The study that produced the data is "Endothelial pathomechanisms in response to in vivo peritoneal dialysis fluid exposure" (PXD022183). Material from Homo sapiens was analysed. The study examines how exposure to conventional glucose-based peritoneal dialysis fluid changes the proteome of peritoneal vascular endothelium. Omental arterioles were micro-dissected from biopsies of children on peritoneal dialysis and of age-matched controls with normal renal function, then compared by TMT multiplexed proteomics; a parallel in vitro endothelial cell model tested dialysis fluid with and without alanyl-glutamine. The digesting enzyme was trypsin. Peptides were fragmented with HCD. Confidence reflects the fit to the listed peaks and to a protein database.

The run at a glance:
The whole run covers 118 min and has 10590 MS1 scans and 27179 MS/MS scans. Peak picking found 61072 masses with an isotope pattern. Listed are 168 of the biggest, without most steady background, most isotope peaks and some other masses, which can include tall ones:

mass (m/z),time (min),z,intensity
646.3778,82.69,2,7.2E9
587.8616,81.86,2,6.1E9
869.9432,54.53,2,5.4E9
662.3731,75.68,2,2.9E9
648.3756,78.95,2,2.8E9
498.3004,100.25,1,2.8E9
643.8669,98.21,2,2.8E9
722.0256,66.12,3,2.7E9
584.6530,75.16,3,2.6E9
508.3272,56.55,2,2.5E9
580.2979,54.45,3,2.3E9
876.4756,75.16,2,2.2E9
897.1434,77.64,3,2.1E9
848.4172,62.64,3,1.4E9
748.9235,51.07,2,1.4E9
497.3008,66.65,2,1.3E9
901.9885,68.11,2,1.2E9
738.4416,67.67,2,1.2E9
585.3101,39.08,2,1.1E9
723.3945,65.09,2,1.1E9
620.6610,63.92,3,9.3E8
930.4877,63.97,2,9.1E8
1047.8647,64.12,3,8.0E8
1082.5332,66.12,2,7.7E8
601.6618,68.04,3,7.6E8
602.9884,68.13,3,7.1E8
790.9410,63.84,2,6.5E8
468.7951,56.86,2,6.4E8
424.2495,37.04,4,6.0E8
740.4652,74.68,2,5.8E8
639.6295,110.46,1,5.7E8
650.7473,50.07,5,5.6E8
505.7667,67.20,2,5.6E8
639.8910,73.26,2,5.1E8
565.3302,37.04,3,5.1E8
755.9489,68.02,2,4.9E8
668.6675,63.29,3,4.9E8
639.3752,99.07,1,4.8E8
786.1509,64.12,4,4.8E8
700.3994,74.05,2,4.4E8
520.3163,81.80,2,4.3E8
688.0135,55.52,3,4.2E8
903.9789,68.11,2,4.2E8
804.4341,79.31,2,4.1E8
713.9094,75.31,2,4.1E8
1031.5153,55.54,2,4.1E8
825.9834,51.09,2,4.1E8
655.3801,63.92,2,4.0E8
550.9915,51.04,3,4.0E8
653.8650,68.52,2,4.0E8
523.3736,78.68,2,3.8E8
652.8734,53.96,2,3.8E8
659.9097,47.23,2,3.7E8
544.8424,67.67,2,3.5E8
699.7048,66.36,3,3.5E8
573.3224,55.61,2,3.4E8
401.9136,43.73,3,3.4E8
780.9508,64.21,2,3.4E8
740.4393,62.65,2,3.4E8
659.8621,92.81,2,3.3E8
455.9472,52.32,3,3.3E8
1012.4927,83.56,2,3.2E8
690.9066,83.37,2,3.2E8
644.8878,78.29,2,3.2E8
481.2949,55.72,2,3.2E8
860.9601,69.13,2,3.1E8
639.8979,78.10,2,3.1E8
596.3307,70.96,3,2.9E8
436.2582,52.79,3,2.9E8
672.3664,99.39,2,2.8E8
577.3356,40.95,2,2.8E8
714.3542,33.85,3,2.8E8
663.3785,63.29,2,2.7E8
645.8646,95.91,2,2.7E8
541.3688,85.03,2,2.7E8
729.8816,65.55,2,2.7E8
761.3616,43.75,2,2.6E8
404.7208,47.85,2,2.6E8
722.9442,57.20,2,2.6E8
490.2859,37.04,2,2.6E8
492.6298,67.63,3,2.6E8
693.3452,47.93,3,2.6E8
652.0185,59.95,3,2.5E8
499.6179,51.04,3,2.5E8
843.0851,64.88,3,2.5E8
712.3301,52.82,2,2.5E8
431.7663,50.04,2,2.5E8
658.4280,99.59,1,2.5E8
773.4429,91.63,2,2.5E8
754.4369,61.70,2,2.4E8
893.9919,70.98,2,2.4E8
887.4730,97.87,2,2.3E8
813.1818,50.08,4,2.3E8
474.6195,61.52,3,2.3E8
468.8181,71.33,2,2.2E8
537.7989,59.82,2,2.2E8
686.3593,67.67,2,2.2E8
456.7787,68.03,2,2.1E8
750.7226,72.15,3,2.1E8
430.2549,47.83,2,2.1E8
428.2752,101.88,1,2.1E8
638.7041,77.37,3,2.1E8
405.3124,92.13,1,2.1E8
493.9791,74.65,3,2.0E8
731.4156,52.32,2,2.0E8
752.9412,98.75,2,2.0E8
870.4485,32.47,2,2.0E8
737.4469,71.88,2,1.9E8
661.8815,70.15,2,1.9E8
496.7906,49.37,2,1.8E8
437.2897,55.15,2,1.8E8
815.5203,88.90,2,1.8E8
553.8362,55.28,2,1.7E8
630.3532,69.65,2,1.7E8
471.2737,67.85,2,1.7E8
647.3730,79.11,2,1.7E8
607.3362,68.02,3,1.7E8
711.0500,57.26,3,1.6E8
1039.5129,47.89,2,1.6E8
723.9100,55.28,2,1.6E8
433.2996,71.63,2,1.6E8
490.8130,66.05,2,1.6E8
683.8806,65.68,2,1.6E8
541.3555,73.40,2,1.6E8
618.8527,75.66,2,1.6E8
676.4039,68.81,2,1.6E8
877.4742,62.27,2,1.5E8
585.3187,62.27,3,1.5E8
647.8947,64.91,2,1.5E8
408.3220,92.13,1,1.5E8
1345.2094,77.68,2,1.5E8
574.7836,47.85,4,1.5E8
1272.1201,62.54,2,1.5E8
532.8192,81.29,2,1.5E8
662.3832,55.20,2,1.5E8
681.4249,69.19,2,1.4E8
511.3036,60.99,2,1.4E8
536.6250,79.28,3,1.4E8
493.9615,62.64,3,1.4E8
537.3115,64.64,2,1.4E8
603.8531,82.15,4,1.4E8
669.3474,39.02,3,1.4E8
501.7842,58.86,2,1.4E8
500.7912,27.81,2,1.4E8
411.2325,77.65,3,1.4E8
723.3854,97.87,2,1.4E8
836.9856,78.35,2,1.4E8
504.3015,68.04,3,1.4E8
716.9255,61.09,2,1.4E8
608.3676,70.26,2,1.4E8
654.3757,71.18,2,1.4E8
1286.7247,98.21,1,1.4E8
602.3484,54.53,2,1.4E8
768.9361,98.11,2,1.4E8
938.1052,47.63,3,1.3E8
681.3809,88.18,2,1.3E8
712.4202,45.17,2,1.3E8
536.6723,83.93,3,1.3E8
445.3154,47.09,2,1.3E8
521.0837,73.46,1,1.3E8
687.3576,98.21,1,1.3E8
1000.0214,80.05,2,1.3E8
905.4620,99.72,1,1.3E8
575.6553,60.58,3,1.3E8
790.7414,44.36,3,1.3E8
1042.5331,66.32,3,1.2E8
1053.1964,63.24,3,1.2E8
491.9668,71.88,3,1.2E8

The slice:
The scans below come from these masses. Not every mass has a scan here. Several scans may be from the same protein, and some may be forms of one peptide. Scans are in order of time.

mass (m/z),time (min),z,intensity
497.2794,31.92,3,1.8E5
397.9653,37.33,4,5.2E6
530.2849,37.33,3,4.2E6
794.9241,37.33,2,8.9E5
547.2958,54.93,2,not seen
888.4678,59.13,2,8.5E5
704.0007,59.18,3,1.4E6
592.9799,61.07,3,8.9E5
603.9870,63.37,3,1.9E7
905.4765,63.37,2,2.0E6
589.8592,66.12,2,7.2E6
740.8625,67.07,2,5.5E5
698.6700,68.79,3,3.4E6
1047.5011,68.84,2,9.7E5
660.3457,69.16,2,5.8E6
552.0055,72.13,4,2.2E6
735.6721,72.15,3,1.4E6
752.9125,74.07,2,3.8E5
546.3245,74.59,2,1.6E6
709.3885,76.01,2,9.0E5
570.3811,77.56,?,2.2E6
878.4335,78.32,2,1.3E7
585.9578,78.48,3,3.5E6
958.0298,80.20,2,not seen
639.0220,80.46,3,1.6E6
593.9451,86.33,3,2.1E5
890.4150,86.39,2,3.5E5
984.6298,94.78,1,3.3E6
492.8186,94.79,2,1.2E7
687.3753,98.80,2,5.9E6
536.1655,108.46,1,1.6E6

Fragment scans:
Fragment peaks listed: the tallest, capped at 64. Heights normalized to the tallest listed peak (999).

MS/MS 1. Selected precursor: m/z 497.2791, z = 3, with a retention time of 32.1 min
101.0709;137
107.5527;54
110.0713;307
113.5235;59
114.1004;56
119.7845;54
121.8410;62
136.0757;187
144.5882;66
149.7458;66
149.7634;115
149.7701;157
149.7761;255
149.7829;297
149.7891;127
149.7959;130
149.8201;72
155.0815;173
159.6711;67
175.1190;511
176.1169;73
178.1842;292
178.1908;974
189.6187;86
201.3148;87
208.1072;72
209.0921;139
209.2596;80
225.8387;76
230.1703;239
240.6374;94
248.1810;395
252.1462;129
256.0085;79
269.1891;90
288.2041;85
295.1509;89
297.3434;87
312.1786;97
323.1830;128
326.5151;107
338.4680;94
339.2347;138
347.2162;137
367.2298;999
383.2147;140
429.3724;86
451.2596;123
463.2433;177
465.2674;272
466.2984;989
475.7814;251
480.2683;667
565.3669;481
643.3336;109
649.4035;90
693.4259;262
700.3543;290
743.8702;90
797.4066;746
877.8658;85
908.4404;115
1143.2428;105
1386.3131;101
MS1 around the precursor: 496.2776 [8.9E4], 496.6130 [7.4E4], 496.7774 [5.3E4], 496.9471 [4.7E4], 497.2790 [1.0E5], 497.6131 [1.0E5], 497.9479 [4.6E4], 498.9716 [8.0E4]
Explained peaks:
y1	175.1190
y2	312.1786
y3	383.2147
y4	480.2683
y4^2	240.6374
y5	643.3336
y6	700.3543
y7	797.4066
b1	367.2298
b2	466.2984
b3	565.3669
b4	693.4259
b4^2	347.2162
y2-NH3	295.1509
y8-NH3	908.4404
a1	339.2347
int(PG)	155.0815
immonium Q	101.0709
immonium H	110.0713
immonium Y	136.0757
intact tag	230.1703
Best candidate: (tmt)-HVVQPGYPAHR, secure, 99%

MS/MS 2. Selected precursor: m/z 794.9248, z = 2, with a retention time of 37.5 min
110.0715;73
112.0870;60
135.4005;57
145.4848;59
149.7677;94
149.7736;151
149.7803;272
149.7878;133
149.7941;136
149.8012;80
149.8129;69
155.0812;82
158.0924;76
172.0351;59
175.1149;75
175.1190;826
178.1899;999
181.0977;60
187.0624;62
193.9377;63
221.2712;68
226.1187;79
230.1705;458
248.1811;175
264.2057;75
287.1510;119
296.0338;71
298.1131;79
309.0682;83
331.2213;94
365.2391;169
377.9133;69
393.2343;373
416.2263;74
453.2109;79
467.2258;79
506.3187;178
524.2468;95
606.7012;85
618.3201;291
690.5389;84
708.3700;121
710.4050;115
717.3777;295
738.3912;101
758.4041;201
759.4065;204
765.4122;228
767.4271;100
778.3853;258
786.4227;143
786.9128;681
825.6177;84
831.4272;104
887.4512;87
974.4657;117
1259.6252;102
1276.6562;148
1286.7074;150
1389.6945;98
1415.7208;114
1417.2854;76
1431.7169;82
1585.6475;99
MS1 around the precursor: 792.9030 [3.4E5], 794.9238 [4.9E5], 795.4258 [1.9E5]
Explained peaks:
y1	175.1190
y2	331.2213
y7^2	416.2263
b1	393.2343
b2	506.3187
b4	758.4041
b5	887.4512
y1-NH3	158.0924
a1	365.2391
immonium H	110.0715
immonium R-NH3	112.0870
intact tag	230.1705
Best candidate: (tmt)-YLHDESGLNRR, secure, 99%

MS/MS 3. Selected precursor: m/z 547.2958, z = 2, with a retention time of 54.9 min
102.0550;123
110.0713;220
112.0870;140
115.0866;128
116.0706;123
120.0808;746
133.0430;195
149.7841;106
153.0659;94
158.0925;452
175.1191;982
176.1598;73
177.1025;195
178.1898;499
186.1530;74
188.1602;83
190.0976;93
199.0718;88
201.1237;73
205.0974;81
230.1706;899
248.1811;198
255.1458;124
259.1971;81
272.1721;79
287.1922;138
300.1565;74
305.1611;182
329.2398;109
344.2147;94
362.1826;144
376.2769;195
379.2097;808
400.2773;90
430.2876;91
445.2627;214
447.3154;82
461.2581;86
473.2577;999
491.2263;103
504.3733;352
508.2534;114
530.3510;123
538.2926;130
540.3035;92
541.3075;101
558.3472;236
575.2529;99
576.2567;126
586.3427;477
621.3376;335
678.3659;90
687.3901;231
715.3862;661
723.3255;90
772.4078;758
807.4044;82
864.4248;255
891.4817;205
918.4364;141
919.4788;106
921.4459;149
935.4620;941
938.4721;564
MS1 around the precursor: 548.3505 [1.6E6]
Explained peaks:
y1	175.1191
y3	379.2097
y4	508.2534
y5	621.3376
y7	807.4044
b1	287.1922
b2	344.2147
b3	473.2577
b4	586.3427
b5	715.3862
b6	772.4078
b7	919.4788
y1-NH3	158.0925
y2-NH3	305.1611
y3-NH3	362.1826
y4-NH3	491.2263
a1	259.1971
a3	445.2627
a4	558.3472
a5	687.3901
a7	891.4817
precursor-H2O^2	538.2926
int(GF-CO)	177.1025
int(GF)	205.0974
int(GEI)	300.1565
immonium E	102.0550
immonium R-NH3	112.0870
immonium F	120.0808
intact tag	230.1706
Best candidate: (tmt)-GGEIEGFR, secure, 99%

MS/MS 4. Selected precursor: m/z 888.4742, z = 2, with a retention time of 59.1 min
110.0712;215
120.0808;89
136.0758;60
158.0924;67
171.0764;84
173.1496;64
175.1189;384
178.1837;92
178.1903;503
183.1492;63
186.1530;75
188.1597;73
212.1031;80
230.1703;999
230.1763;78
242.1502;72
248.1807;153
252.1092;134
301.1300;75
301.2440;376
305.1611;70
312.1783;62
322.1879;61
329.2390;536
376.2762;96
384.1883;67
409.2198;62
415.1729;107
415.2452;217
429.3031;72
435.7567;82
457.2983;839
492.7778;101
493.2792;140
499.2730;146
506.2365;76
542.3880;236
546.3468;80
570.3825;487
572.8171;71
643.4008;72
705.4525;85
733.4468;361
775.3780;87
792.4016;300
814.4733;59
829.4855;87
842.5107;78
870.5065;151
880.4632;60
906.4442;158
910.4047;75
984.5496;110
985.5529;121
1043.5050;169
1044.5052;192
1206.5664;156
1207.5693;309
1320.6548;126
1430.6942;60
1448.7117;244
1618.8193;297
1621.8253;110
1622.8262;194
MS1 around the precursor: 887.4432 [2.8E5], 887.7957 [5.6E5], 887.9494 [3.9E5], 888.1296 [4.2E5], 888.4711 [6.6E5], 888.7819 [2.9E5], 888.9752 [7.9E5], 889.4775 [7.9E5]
Explained peaks:
y1	175.1189
y2	322.1879
y3	409.2198
y7	792.4016
y8	906.4442
y9	1043.5050
y10	1206.5664
b1	329.2390
b2	457.2983
b3	570.3825
b4	733.4468
b5	870.5065
b6	984.5496
b6^2	492.7778
y1-NH3	158.0924
y2-NH3	305.1611
y4-NH3	506.2365
y7-NH3	775.3780
y12-NH3	1430.6942
a1	301.2440
a2	429.3031
a3	542.3880
a4	705.4525
a5	842.5107
int(NP)	212.1031
int(QI)	242.1502
int(HN)	252.1092
int(YH)	301.1300
int(NPTA)	384.1883
int(YHN)	415.1729
immonium H	110.0712
immonium F	120.0808
immonium Y	136.0758
intact tag	230.1703
b6 iso1	985.5529
y9 iso1	1044.5052
Best candidate: (tmt)-VQIYHNPTANSFR, secure, 99%

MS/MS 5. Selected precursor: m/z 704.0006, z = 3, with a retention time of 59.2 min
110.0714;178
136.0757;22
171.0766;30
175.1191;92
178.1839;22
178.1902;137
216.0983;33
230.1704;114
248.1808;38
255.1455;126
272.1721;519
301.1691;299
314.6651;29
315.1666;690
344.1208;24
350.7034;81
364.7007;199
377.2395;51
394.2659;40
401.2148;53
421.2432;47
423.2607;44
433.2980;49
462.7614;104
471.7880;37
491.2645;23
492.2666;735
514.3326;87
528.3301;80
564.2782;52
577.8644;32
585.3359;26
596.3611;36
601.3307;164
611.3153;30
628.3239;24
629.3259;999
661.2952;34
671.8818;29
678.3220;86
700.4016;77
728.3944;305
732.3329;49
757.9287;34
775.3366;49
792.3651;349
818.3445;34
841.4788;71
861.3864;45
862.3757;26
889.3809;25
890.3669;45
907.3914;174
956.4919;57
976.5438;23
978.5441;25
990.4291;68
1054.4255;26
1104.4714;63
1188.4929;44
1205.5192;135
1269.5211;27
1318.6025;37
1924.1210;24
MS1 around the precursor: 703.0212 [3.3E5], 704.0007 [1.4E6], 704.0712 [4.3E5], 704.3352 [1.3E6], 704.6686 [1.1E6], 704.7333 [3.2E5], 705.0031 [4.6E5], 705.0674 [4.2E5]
Explained peaks:
y1	175.1191
y2	272.1721
y3	401.2148
y4	564.2782
y5	678.3220
y6	792.3651
y7	907.3914
y8	1054.4255
y10	1269.5211
b1	377.2395
b2	492.2666
b3	629.3259
b3^2	315.1666
b4	728.3944
b4^2	364.7007
b5	841.4788
b5^2	421.2432
y2-NH3	255.1455
y5-NH3	661.2952
y6-NH3	775.3366
y7-H2O	889.3809
y7-NH3	890.3669
y8-CH4SO	990.4291
y9-CH4SO	1104.4714
y10-CH4SO	1205.5192
y11-CH4SO	1318.6025
y12-H2O^2	732.3329
b3-H2O	611.3153
b6-H2O^2	462.7614
a3	601.3307
a4	700.4016
int(TN)	216.0983
int(N(deam)NN)	344.1208
immonium H	110.0714
immonium Y	136.0757
intact tag	230.1704
Best candidate: (tmt)-FDHVITNM(ox)N(deam)NNYEPR, secure, 99%

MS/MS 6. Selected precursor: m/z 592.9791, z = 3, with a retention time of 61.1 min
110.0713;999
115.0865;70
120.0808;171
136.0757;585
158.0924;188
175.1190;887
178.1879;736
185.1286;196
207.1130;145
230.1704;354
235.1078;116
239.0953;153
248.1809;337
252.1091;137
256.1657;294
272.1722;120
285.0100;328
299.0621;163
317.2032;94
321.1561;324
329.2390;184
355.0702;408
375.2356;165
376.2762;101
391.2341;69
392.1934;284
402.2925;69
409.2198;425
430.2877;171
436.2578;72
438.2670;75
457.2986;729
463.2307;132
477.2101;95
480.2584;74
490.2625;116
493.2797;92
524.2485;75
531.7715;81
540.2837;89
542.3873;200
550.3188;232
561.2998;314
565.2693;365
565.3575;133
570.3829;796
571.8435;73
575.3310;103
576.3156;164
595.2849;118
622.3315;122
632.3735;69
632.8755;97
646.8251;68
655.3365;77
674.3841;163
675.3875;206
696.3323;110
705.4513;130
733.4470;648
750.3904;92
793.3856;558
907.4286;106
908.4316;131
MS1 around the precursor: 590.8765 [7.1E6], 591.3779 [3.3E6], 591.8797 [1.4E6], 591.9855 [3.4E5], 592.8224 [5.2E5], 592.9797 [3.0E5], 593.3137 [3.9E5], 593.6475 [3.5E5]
Compared with scan 4, this peptide measures about 0.98 Da heavier. The peaks in common include that scan's b1, b2, b3, b4, y1 and y3. Shifted by that mass: that scan's y7 to 793.3856, y8 to 907.4286.
Explained peaks:
y1	175.1190
y3	409.2198
y4	524.2485
y5	595.2849
y6	696.3323
y7	793.3856
y8	907.4286
b1	329.2390
b2	457.2986
b3	570.3829
b4	733.4470
y1-NH3	158.0924
y3-NH3	392.1934
a3	542.3873
a4	705.4513
int(SF-CO)	207.1130
int(SF)	235.1078
int(HN)	252.1091
immonium H	110.0713
immonium F	120.0808
immonium Y	136.0757
intact tag	230.1704
Best candidate: (tmt)-VQIYHNPTAN(deam)SFR, secure, 99%

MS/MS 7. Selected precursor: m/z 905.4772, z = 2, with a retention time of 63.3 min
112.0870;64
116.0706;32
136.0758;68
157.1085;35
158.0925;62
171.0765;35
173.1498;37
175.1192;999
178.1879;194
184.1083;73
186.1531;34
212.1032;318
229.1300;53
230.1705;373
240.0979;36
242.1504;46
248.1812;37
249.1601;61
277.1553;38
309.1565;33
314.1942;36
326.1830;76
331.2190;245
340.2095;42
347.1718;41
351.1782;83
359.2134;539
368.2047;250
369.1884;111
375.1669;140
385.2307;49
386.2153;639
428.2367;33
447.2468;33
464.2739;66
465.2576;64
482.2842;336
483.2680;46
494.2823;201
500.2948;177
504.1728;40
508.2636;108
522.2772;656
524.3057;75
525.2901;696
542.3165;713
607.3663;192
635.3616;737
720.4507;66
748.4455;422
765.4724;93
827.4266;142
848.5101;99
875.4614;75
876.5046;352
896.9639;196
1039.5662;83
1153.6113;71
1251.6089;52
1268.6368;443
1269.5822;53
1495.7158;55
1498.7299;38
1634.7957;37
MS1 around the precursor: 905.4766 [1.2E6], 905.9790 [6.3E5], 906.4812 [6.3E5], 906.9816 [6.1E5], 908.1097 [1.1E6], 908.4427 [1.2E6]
Explained peaks:
y1	175.1192
y2	331.2190
y4	542.3165
b1	359.2134
b2	522.2772
b3	635.3616
b4	748.4455
b5	876.5046
b6	1039.5662
b7	1153.6113
b8	1268.6368
y1-H2O	157.1085
y1-NH3	158.0925
y2-NH3	314.1942
y3-NH3	428.2367
y4-H2O	524.3057
y4-NH3	525.2901
b8-NH3	1251.6089
a2	494.2823
a3	607.3663
a4	720.4507
a5	848.5101
precursor-NH3^2	896.9639
int(PN-CO)	184.1083
int(PN)	212.1032
int(LQ)	242.1504
int(YL-CO)	249.1601
int(YL)	277.1553
int(PNR)	368.2047
immonium R-NH3	112.0870
immonium Y	136.0758
intact tag	230.1705
Best candidate: (tmt)-EYLLQYNDPNRR, secure, 99%

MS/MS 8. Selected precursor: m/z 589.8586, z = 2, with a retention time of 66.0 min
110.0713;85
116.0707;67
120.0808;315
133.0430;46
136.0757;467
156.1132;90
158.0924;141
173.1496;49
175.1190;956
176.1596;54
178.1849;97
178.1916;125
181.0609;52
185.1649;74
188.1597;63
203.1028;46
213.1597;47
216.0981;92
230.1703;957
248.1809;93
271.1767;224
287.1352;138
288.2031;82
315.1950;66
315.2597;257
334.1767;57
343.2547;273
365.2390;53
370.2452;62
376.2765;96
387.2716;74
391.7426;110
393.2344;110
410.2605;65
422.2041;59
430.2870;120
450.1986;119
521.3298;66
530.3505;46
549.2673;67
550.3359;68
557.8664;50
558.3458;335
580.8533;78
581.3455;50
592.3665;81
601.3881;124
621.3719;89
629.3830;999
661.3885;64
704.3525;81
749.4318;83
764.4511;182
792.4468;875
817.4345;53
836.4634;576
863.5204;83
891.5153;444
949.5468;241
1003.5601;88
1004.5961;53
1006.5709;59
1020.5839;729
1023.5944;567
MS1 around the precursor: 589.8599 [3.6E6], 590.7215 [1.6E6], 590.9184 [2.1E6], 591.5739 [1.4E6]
Explained peaks:
y1	175.1190
y2	288.2031
y3	387.2716
y4	550.3359
y5	621.3719
y6	749.4318
y7	836.4634
b1	343.2547
b2	430.2870
b3	558.3458
b4	629.3830
b5	792.4468
b6	891.5153
b7	1004.5961
y1-NH3	158.0924
y2-NH3	271.1767
y3-NH3	370.2452
a1	315.2597
a3	530.3505
a4	601.3881
a5	764.4511
a6	863.5204
precursor-H2O^2	580.8533
precursor-NH3^2	581.3455
int(VI-CO)	185.1649
int(VI)	213.1597
int(SQ)	216.0981
int(SQA)	287.1352
int(AYV)	334.1767
int(SQAY)	450.1986
immonium Y	136.0757
intact tag	230.1703
Best candidate: (tmt)-ISQAYVIR, secure, 99%

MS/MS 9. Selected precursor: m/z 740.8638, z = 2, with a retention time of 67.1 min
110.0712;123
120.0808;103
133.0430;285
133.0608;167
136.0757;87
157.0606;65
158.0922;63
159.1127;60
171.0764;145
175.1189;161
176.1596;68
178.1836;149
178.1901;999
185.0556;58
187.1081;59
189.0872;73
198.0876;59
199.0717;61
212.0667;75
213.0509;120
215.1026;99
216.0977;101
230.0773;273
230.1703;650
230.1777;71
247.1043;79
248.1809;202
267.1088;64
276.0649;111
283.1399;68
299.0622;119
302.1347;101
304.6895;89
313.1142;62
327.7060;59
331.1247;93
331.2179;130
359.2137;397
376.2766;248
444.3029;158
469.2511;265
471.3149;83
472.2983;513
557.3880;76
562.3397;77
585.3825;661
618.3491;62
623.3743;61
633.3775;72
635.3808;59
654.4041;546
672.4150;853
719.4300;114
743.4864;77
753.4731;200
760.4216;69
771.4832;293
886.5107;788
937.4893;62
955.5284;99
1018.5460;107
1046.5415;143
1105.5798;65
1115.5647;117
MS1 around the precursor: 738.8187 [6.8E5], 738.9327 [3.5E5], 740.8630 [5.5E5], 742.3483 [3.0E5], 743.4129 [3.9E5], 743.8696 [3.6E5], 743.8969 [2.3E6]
Explained peaks: nothing assigned
Best candidate: unidentified

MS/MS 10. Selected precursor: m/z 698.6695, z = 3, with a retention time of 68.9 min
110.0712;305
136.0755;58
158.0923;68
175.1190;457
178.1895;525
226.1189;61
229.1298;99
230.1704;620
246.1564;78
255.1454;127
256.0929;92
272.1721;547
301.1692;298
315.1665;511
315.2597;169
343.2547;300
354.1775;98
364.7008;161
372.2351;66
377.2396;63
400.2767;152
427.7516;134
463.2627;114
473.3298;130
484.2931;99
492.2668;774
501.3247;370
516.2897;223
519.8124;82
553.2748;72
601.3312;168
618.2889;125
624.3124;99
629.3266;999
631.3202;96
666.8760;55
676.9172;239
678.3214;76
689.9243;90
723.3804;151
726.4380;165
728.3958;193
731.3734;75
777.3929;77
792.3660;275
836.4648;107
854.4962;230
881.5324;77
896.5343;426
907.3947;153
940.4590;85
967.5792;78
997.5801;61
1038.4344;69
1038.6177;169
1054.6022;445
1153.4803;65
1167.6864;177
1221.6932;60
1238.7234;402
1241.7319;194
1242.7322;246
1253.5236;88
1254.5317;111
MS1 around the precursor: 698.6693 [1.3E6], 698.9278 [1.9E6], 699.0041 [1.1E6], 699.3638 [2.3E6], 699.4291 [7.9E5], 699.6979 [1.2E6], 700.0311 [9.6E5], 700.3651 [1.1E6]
Against scan 5, this peptide measures about 15.99 Da lighter. Recurring here: that scan's b3^2, b4, b4^2, y1, y2, y5, y6 and y7. Moved by the same mass: that scan's y8 to 1038.4344, y10 to 1253.5236.
Explained peaks:
y1	175.1190
y2	272.1721
y5	678.3214
y6	792.3660
y7	907.3947
y8	1038.4344
y10	1253.5236
b1	377.2396
b2	492.2668
b3	629.3266
b3^2	315.1665
b4	728.3958
b4^2	364.7008
y1-NH3	158.0923
y2-NH3	255.1454
a3	601.3312
immonium H	110.0712
immonium Y	136.0755
intact tag	230.1704
y10 iso1	1254.5317
Best candidate: (tmt)-FDHVITNMN(deam)NNYEPR, probable, 95%

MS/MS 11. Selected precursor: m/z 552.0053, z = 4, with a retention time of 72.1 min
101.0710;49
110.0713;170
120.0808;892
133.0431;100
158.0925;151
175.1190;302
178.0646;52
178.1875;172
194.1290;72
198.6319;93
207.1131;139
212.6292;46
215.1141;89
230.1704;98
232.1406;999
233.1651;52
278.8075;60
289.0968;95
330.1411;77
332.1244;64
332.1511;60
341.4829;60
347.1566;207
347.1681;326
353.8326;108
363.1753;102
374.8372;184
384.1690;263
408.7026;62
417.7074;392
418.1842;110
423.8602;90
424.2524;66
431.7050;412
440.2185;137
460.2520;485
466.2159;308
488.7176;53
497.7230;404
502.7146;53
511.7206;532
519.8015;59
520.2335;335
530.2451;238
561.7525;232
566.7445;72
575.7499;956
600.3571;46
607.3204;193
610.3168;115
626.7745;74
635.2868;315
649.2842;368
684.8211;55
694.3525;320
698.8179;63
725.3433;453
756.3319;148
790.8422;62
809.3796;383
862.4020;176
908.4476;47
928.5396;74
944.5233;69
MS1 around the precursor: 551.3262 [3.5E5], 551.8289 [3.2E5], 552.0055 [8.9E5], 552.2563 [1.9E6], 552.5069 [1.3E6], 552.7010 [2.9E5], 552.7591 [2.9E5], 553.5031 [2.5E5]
Explained peaks:
y1	175.1190
y2	232.1406
y3	347.1681
y4	460.2520
y5	607.3204
y6	694.3525
y7	809.3796
y8	908.4476
b2	424.2524
b2^2	212.6292
b4	610.3168
b5	725.3433
b5^2	363.1753
b6	862.4020
b6^2	431.7050
b7^2	511.7206
b7^3	341.4829
b8^2	575.7499
b8^3	384.1690
b9^2	649.2842
b10^2	698.8179
b10^3	466.2159
b11^2	756.3319
y1-NH3	158.0925
y2-NH3	215.1141
y3-NH3	330.1411
b7-H2O^2	502.7146
b8-H2O^2	566.7445
b12-H2O^2	790.8422
int(C(cam)Q)	289.0968
immonium Q	101.0710
immonium H	110.0713
immonium F	120.0808
immonium C(cam)	133.0431
intact tag	230.1704
Best candidate: (tmt)-GHGEDHC(cam)QFVDSFLDGR, secure, 99%

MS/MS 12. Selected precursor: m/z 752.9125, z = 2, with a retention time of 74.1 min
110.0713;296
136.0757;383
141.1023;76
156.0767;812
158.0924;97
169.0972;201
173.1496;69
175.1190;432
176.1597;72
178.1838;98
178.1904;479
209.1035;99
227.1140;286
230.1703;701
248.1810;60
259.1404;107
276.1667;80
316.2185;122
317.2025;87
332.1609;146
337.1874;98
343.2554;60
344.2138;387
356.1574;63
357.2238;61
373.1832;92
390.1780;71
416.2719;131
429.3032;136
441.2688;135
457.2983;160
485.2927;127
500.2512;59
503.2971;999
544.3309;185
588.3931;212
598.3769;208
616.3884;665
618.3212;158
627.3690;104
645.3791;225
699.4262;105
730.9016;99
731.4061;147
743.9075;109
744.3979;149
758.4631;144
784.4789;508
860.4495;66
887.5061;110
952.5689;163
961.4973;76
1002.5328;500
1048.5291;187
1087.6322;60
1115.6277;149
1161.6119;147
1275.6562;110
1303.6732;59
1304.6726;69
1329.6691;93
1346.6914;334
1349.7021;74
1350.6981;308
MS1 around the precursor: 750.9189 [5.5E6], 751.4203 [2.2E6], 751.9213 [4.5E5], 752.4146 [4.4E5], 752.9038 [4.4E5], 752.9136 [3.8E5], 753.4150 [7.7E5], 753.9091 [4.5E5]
Explained peaks:
y1	175.1190
y2	276.1667
y4	503.2971
y5	618.3212
y7	860.4495
y8	961.4973
y9	1048.5291
y10	1161.6119
b1	344.2138
b2	457.2983
b3	544.3309
b4	645.3791
b5	758.4631
b6	887.5061
b7	1002.5328
b8	1115.6277
y1-NH3	158.0924
y2-NH3	259.1404
y3-NH3	373.1832
b4-H2O	627.3690
a1	316.2185
a2	429.3032
precursor-H2O^2	743.9075
precursor-NH3^2	744.3979
intact tag	230.1703
Best candidate: (tmt)-NLSTLEDLNTR, secure, 99%

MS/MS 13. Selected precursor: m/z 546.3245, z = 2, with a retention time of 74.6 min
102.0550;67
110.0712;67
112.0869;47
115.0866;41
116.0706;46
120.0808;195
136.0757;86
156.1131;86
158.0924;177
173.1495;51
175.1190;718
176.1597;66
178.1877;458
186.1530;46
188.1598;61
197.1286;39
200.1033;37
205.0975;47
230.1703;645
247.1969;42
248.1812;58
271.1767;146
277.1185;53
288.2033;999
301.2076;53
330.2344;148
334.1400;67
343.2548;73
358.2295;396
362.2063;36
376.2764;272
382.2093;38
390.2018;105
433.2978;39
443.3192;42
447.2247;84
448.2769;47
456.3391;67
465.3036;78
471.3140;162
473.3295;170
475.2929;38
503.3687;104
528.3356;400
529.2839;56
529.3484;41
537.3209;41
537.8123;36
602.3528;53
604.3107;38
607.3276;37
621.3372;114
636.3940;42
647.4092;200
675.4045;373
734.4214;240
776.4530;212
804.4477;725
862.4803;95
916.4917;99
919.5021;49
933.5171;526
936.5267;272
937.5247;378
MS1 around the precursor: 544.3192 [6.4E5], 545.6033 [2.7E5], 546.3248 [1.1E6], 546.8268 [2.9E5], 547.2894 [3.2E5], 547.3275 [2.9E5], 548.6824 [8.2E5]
Explained peaks:
y1	175.1190
y2	288.2033
y5	621.3372
y6	734.4214
b1	358.2295
b2	471.3140
b3	528.3356
b4	675.4045
b5	804.4477
y1-NH3	158.0924
y2-NH3	271.1767
y5-NH3	604.3107
a1	330.2344
a2	443.3192
a4	647.4092
a5	776.4530
precursor-H2O^2	537.3209
precursor-NH3^2	537.8123
int(GF)	205.0975
int(FE)	277.1185
int(GFE)	334.1400
int(FEI)	390.2018
int(IGFE)	447.2247
immonium E	102.0550
immonium R-NH3	112.0869
immonium F	120.0808
intact tag	230.1703
Best candidate: (tmt)-QIGFEIR, secure, 99%

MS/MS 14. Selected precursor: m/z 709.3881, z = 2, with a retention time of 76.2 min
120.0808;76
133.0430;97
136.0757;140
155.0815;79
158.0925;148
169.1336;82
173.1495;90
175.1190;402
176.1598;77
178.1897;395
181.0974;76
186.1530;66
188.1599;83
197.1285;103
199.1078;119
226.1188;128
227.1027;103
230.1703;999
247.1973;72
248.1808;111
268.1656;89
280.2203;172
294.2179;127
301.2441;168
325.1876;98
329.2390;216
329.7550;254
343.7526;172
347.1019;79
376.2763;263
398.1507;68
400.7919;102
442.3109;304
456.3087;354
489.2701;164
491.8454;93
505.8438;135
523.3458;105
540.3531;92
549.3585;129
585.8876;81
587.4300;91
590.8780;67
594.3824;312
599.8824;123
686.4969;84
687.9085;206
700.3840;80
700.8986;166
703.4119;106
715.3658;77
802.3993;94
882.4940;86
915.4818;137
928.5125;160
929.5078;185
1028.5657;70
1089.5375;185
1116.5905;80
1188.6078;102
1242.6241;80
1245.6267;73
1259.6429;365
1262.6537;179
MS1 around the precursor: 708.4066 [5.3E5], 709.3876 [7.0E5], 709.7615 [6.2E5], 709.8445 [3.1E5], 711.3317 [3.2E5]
Explained peaks:
y1	175.1190
y6	703.4119
y8	929.5078
y9	1089.5375
b1	329.2390
b2	489.2701
b4	715.3658
b5	802.3993
b6	915.4818
b7	1028.5657
y1-NH3	158.0925
a1	301.2441
precursor-H2O^2	700.3840
immonium C(cam)	133.0430
intact tag	230.1703
Best candidate: (tmt)-VC(cam)PESLLQSR, secure, 99%

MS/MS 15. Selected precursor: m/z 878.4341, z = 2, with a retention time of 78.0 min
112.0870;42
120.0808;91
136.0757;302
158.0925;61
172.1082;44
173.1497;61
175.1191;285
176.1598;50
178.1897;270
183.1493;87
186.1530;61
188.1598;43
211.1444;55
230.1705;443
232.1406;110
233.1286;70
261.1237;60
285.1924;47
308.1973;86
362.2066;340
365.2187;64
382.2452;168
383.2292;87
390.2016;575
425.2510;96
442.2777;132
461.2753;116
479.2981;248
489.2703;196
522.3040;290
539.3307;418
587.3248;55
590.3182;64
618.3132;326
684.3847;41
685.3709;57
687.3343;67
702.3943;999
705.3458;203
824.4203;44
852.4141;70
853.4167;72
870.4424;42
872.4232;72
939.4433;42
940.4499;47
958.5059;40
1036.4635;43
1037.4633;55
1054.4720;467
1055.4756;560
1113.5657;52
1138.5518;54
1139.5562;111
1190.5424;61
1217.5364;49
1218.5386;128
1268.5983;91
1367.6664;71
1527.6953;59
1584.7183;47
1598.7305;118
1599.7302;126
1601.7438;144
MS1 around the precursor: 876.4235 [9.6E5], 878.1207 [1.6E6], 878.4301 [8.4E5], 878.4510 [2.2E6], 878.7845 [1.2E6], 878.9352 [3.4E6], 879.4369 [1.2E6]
Explained peaks:
y1	175.1191
y2	232.1406
y4	442.2777
y5	539.3307
y6	702.3943
y10	1138.5518
b1	390.2016
b2	489.2703
b3	618.3132
b4	705.3458
b5	852.4141
b6	939.4433
b7	1054.4720
b8	1217.5364
y1-NH3	158.0925
y4-NH3	425.2510
y5-NH3	522.3040
y6-NH3	685.3709
b4-H2O	687.3343
b7-H2O	1036.4635
a1	362.2066
a2	461.2753
a3	590.3182
a5	824.4203
int(PL-CO)	183.1493
int(PL)	211.1444
int(YP-CO)	233.1286
int(YP)	261.1237
int(PPL)	308.1973
int(PPLG)	365.2187
immonium R-NH3	112.0870
immonium F	120.0808
immonium Y	136.0757
intact tag	230.1705
b5 iso1	853.4167
b6 iso1	940.4499
b7-H2O iso1	1037.4633
b7 iso1	1055.4756
Best candidate: (tmt)-C(cam)VESFSDYPPLGR, secure, 99%

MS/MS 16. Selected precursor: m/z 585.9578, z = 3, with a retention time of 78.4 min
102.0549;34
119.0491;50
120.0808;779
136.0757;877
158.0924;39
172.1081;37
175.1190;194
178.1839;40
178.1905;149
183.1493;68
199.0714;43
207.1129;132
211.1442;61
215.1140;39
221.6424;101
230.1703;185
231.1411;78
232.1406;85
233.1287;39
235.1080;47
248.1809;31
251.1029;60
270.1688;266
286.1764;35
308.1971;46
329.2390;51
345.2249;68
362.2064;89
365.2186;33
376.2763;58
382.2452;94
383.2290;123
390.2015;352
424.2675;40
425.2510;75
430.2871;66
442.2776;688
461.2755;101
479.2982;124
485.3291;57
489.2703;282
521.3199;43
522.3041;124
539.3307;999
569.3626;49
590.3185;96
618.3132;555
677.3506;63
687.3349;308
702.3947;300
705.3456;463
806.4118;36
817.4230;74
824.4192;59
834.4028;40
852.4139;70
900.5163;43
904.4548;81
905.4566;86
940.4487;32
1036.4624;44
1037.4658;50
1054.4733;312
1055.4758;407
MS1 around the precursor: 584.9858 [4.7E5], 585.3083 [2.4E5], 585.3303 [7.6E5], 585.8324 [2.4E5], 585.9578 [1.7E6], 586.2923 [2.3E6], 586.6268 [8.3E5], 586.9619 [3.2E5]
The same neutral mass as scan 15, in a different charge state and at about the same time. Shared peaks include that scan's b4, b5, b7, y1, y2, y4, y5 and y6.
Explained peaks:
y1	175.1190
y2	232.1406
y3	345.2249
y4	442.2776
y4^2	221.6424
y5	539.3307
y5^2	270.1688
y6	702.3947
y7	817.4230
y8	904.4548
b1	390.2015
b2	489.2703
b3	618.3132
b4	705.3456
b5	852.4139
b7	1054.4733
y1-NH3	158.0924
y2-NH3	215.1140
y4-H2O	424.2675
y4-NH3	425.2510
y5-NH3	522.3041
b4-H2O	687.3349
b5-H2O	834.4028
b7-H2O	1036.4624
a1	362.2064
a2	461.2755
a3	590.3185
a4	677.3506
a5	824.4192
int(PL-CO)	183.1493
int(SF-CO)	207.1129
int(PL)	211.1442
int(SF)	235.1080
int(PPL)	308.1971
int(PPLG)	365.2186
immonium E	102.0549
immonium F	120.0808
immonium Y	136.0757
intact tag	230.1703
y8 iso1	905.4566
b7-H2O iso1	1037.4658
b7 iso1	1055.4758
Best candidate: (tmt)-C(cam)VESFSDYPPLGR, secure, 99%

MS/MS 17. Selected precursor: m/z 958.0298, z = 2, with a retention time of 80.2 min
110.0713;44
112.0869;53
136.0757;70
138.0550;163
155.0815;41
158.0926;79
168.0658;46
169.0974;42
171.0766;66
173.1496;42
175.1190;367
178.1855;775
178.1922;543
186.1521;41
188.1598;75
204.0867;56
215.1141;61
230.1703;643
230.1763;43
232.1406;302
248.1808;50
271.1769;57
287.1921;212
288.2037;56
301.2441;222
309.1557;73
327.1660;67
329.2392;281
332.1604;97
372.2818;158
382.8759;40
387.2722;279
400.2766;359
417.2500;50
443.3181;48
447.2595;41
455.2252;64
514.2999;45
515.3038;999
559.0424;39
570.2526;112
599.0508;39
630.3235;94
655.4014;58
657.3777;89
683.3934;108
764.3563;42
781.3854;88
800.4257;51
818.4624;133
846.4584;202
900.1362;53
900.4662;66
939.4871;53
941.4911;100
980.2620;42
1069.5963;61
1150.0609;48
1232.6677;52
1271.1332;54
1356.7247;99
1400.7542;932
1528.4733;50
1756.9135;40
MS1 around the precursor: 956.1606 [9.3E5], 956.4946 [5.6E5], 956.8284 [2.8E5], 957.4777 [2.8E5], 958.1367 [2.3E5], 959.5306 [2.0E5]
Explained peaks:
y1	175.1190
y2	288.2037
y3	387.2722
y9	1069.5963
y10	1232.6677
y12	1400.7542
b1	329.2392
b2	400.2766
b3	515.3038
b5	683.3934
b6	846.4584
y1-NH3	158.0926
y2-NH3	271.1769
y8-NH3	939.4871
a1	301.2441
a2	372.2818
a5	655.4014
a6	818.4624
int(PA)	169.0974
int(PTQ-H2O)	309.1557
int(PTQ)	327.1660
int(PAY)	332.1604
int(PTQQ)	455.2252
int(PTQQD)	570.2526
immonium R-NH3	112.0869
immonium Y	136.0757
intact tag	230.1703
Best candidate: (tmt)-VADPAYLPTQQDVLR, secure, 99%

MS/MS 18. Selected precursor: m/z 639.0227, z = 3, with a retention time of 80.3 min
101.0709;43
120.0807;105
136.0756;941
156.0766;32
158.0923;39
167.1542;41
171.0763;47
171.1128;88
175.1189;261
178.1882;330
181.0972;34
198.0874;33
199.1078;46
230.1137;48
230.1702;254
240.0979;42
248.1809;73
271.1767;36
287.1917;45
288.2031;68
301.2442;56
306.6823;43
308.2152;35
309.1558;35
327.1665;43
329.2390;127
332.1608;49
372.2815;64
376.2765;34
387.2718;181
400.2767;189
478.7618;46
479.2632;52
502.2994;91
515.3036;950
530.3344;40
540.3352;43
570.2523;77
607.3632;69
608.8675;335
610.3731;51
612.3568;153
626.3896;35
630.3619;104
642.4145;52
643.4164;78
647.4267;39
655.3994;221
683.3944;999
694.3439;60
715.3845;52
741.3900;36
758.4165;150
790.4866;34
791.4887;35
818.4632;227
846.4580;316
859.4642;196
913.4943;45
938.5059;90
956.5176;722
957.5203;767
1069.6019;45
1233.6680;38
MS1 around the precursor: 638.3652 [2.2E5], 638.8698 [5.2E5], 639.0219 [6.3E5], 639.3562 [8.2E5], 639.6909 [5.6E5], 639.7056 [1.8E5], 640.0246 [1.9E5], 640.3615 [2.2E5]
The same neutral mass as scan 17, in a different charge state and at about the same time. Recurring here: that scan's b2, b3, b5, b6, y1, y2, y3 and y9.
Explained peaks:
y1	175.1189
y2	288.2031
y3	387.2718
y4	502.2994
y5	630.3619
y6	758.4165
y7	859.4642
y8	956.5176
y8^2	478.7618
y9	1069.6019
b1	329.2390
b2	400.2767
b3	515.3036
b4	612.3568
b5	683.3944
b6	846.4580
y1-NH3	158.0923
y2-NH3	271.1767
y6-NH3	741.3900
y8-H2O	938.5059
a1	301.2442
a2	372.2815
a5	655.3994
a6	818.4632
int(PT-CO)	171.1128
int(PT-H2O)	181.0972
int(PT)	199.1078
int(TQ)	230.1137
int(PTQ-H2O)	309.1558
int(PTQ)	327.1665
int(PAY)	332.1608
int(PTQQD)	570.2523
immonium Q	101.0709
immonium Y	136.0756
intact tag	230.1702
y8^2 iso1	479.2632
y8 iso1	957.5203
Best candidate: (tmt)-VADPAYLPTQQDVLR, secure, 99%

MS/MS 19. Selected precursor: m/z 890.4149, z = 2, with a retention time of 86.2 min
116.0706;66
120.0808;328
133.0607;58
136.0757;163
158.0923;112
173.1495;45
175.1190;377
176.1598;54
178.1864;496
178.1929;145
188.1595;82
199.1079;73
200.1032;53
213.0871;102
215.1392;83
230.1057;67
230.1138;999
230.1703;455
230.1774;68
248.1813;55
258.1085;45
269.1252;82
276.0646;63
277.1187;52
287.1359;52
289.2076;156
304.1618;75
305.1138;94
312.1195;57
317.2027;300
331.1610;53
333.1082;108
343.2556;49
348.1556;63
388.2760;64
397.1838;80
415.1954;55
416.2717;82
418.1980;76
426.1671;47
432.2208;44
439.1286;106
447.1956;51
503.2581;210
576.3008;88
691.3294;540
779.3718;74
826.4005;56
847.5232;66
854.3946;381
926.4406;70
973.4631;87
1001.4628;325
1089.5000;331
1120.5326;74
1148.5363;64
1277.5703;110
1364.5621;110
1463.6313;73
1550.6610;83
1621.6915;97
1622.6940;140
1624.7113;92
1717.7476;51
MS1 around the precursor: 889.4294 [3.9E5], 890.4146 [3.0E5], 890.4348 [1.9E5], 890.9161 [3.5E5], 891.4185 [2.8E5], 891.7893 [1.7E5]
Explained peaks:
y1	175.1190
y2	304.1618
y3	432.2208
y4	503.2581
y6	779.3718
y7	926.4406
y8	1089.5000
y10	1364.5621
y11	1463.6313
b1	317.2027
b2	416.2717
b3	576.3008
b4	691.3294
b5	854.3946
b6	1001.4628
b7	1148.5363
b8	1277.5703
y1-NH3	158.0923
y2-NH3	287.1359
y3-NH3	415.1954
a1	289.2076
a2	388.2760
a5	826.4005
a6	973.4631
a7	1120.5326
int(AQ)	200.1032
int(QE-CO)	230.1138
int(QE)	258.1085
int(C(cam)D)	276.0646
int(FE)	277.1187
int(FEA)	348.1556
int(DYF)	426.1671
int(C(cam)DY)	439.1286
immonium F	120.0808
immonium Y	136.0757
intact tag	230.1703
Best candidate: (tmt)-SVC(cam)DYFFEAQER, secure, 99%

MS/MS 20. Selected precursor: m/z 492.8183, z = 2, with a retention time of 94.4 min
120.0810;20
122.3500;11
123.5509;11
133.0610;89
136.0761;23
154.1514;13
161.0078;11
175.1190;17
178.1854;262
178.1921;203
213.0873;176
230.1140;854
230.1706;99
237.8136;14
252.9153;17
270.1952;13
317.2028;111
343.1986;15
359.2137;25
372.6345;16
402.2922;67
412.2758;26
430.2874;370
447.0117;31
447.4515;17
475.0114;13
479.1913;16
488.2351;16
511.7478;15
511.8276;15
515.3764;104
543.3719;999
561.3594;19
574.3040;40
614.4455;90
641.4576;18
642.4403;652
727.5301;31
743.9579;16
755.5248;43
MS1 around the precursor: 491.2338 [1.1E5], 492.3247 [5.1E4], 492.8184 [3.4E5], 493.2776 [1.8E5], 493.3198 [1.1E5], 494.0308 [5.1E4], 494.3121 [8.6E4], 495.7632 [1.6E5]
Explained peaks:
y1	133.0610
y2	230.1140
y3	343.1986
b1	317.2028
b2	430.2874
b3	543.3719
b4	642.4403
b5	755.5248
y2-NH3	213.0873
b2-H2O	412.2758
a2	402.2922
a3	515.3764
a4	614.4455
a5	727.5301
intact tag	230.1706
Best candidate: (tmt)-SLLVIPN, secure, 99%

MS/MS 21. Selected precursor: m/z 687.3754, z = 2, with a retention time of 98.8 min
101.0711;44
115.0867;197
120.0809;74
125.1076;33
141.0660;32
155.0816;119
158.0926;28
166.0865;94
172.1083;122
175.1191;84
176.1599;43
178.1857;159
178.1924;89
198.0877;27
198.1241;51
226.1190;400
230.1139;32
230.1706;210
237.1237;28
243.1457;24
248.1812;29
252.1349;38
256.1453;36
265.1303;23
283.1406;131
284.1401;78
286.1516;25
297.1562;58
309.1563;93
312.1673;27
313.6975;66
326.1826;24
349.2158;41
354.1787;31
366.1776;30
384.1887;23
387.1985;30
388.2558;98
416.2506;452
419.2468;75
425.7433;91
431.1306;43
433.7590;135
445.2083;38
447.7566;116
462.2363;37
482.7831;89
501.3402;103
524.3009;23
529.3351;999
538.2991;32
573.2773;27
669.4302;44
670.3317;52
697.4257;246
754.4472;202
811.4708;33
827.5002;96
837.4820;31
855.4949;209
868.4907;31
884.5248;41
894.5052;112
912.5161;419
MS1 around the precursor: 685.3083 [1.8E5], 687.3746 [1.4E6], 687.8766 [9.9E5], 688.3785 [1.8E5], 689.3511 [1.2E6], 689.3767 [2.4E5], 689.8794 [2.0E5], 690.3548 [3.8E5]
Explained peaks:
y1	166.0865
y2	237.1237
y4	462.2363
b1	416.2506
b2	529.3351
b4	697.4257
b5	754.4472
b6	855.4949
b7	912.5161
y4-NH3	445.2083
b6-H2O	837.4820
b7-H2O	894.5052
a1	388.2558
a2	501.3402
a4	669.4302
a6	827.5002
a7	884.5248
int(GP)	155.0816
int(PQ-CO)	198.1241
int(PQ)	226.1190
int(AGT)	230.1139
int(GPQ)	283.1406
int(PQA)	297.1562
int(GPQA)	354.1787
int(TGPQ)	384.1887
immonium Q	101.0711
immonium F	120.0809
intact tag	230.1706
Best candidate: (tmt)-WLPAGTGPQAF, secure, 99%

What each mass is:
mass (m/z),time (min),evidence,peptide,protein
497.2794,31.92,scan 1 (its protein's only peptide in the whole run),(tmt)-HVVQPGYPAHR,DCAKD (rests on one peptide)
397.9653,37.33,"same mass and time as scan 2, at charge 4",(tmt)-YLHDESGLNRR,SEPTIN2
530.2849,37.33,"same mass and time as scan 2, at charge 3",(tmt)-YLHDESGLNRR,SEPTIN2
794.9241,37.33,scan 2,(tmt)-YLHDESGLNRR,SEPTIN2
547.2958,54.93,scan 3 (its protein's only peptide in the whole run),(tmt)-GGEIEGFR,TGFB1 (rests on one peptide)
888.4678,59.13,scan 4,(tmt)-VQIYHNPTANSFR,VASP
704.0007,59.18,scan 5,(tmt)-FDHVITNM(ox)N(deam)NNYEPR,C1QB
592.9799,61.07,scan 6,(tmt)-VQIYHNPTAN(deam)SFR,VASP
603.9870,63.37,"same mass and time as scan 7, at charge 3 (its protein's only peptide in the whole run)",(tmt)-EYLLQYNDPNRR,NDUFB4 (rests on one peptide)
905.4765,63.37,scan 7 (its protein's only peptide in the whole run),(tmt)-EYLLQYNDPNRR,NDUFB4 (rests on one peptide)
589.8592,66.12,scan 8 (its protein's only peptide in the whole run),(tmt)-ISQAYVIR,PLOD3 (rests on one peptide)
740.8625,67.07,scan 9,unlabelled,-
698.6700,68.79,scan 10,(tmt)-FDHVITNMN(deam)NNYEPR,C1QB
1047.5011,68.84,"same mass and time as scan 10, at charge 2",(tmt)-FDHVITNMN(deam)NNYEPR,C1QB
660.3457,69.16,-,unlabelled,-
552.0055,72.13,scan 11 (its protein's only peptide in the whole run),(tmt)-GHGEDHC(cam)QFVDSFLDGR,ABI3BP (rests on one peptide)
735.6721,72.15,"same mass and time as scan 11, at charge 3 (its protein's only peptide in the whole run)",(tmt)-GHGEDHC(cam)QFVDSFLDGR,ABI3BP (rests on one peptide)
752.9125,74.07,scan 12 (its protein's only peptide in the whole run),(tmt)-NLSTLEDLNTR,DMD (rests on one peptide)
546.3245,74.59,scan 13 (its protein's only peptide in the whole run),(tmt)-QIGFEIR,DOCK1 (rests on one peptide)
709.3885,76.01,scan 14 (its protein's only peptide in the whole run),(tmt)-VC(cam)PESLLQSR,IRAG2 (rests on one peptide)
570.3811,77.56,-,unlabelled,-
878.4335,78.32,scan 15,(tmt)-C(cam)VESFSDYPPLGR,EEF1A1 (or a close relative)
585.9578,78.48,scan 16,(tmt)-C(cam)VESFSDYPPLGR,EEF1A1 (or a close relative)
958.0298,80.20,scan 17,(tmt)-VADPAYLPTQQDVLR,GNAQ
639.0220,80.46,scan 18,(tmt)-VADPAYLPTQQDVLR,GNAQ
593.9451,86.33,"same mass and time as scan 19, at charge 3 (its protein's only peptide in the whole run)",(tmt)-SVC(cam)DYFFEAQER,AP3M2 (rests on one peptide)
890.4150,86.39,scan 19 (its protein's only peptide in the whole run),(tmt)-SVC(cam)DYFFEAQER,AP3M2 (rests on one peptide)
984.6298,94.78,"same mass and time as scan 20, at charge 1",(tmt)-SLLVIPN,TCP1
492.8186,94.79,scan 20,(tmt)-SLLVIPN,TCP1
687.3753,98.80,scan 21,(tmt)-WLPAGTGPQAF,VASP
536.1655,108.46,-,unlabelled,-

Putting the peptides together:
- Scans 4, 6 and 21: 2 peptides of Vasodilator-stimulated phosphoprotein (VASP, P50552). These scans cover residues 23-33 and 36-48 of its 380 residues.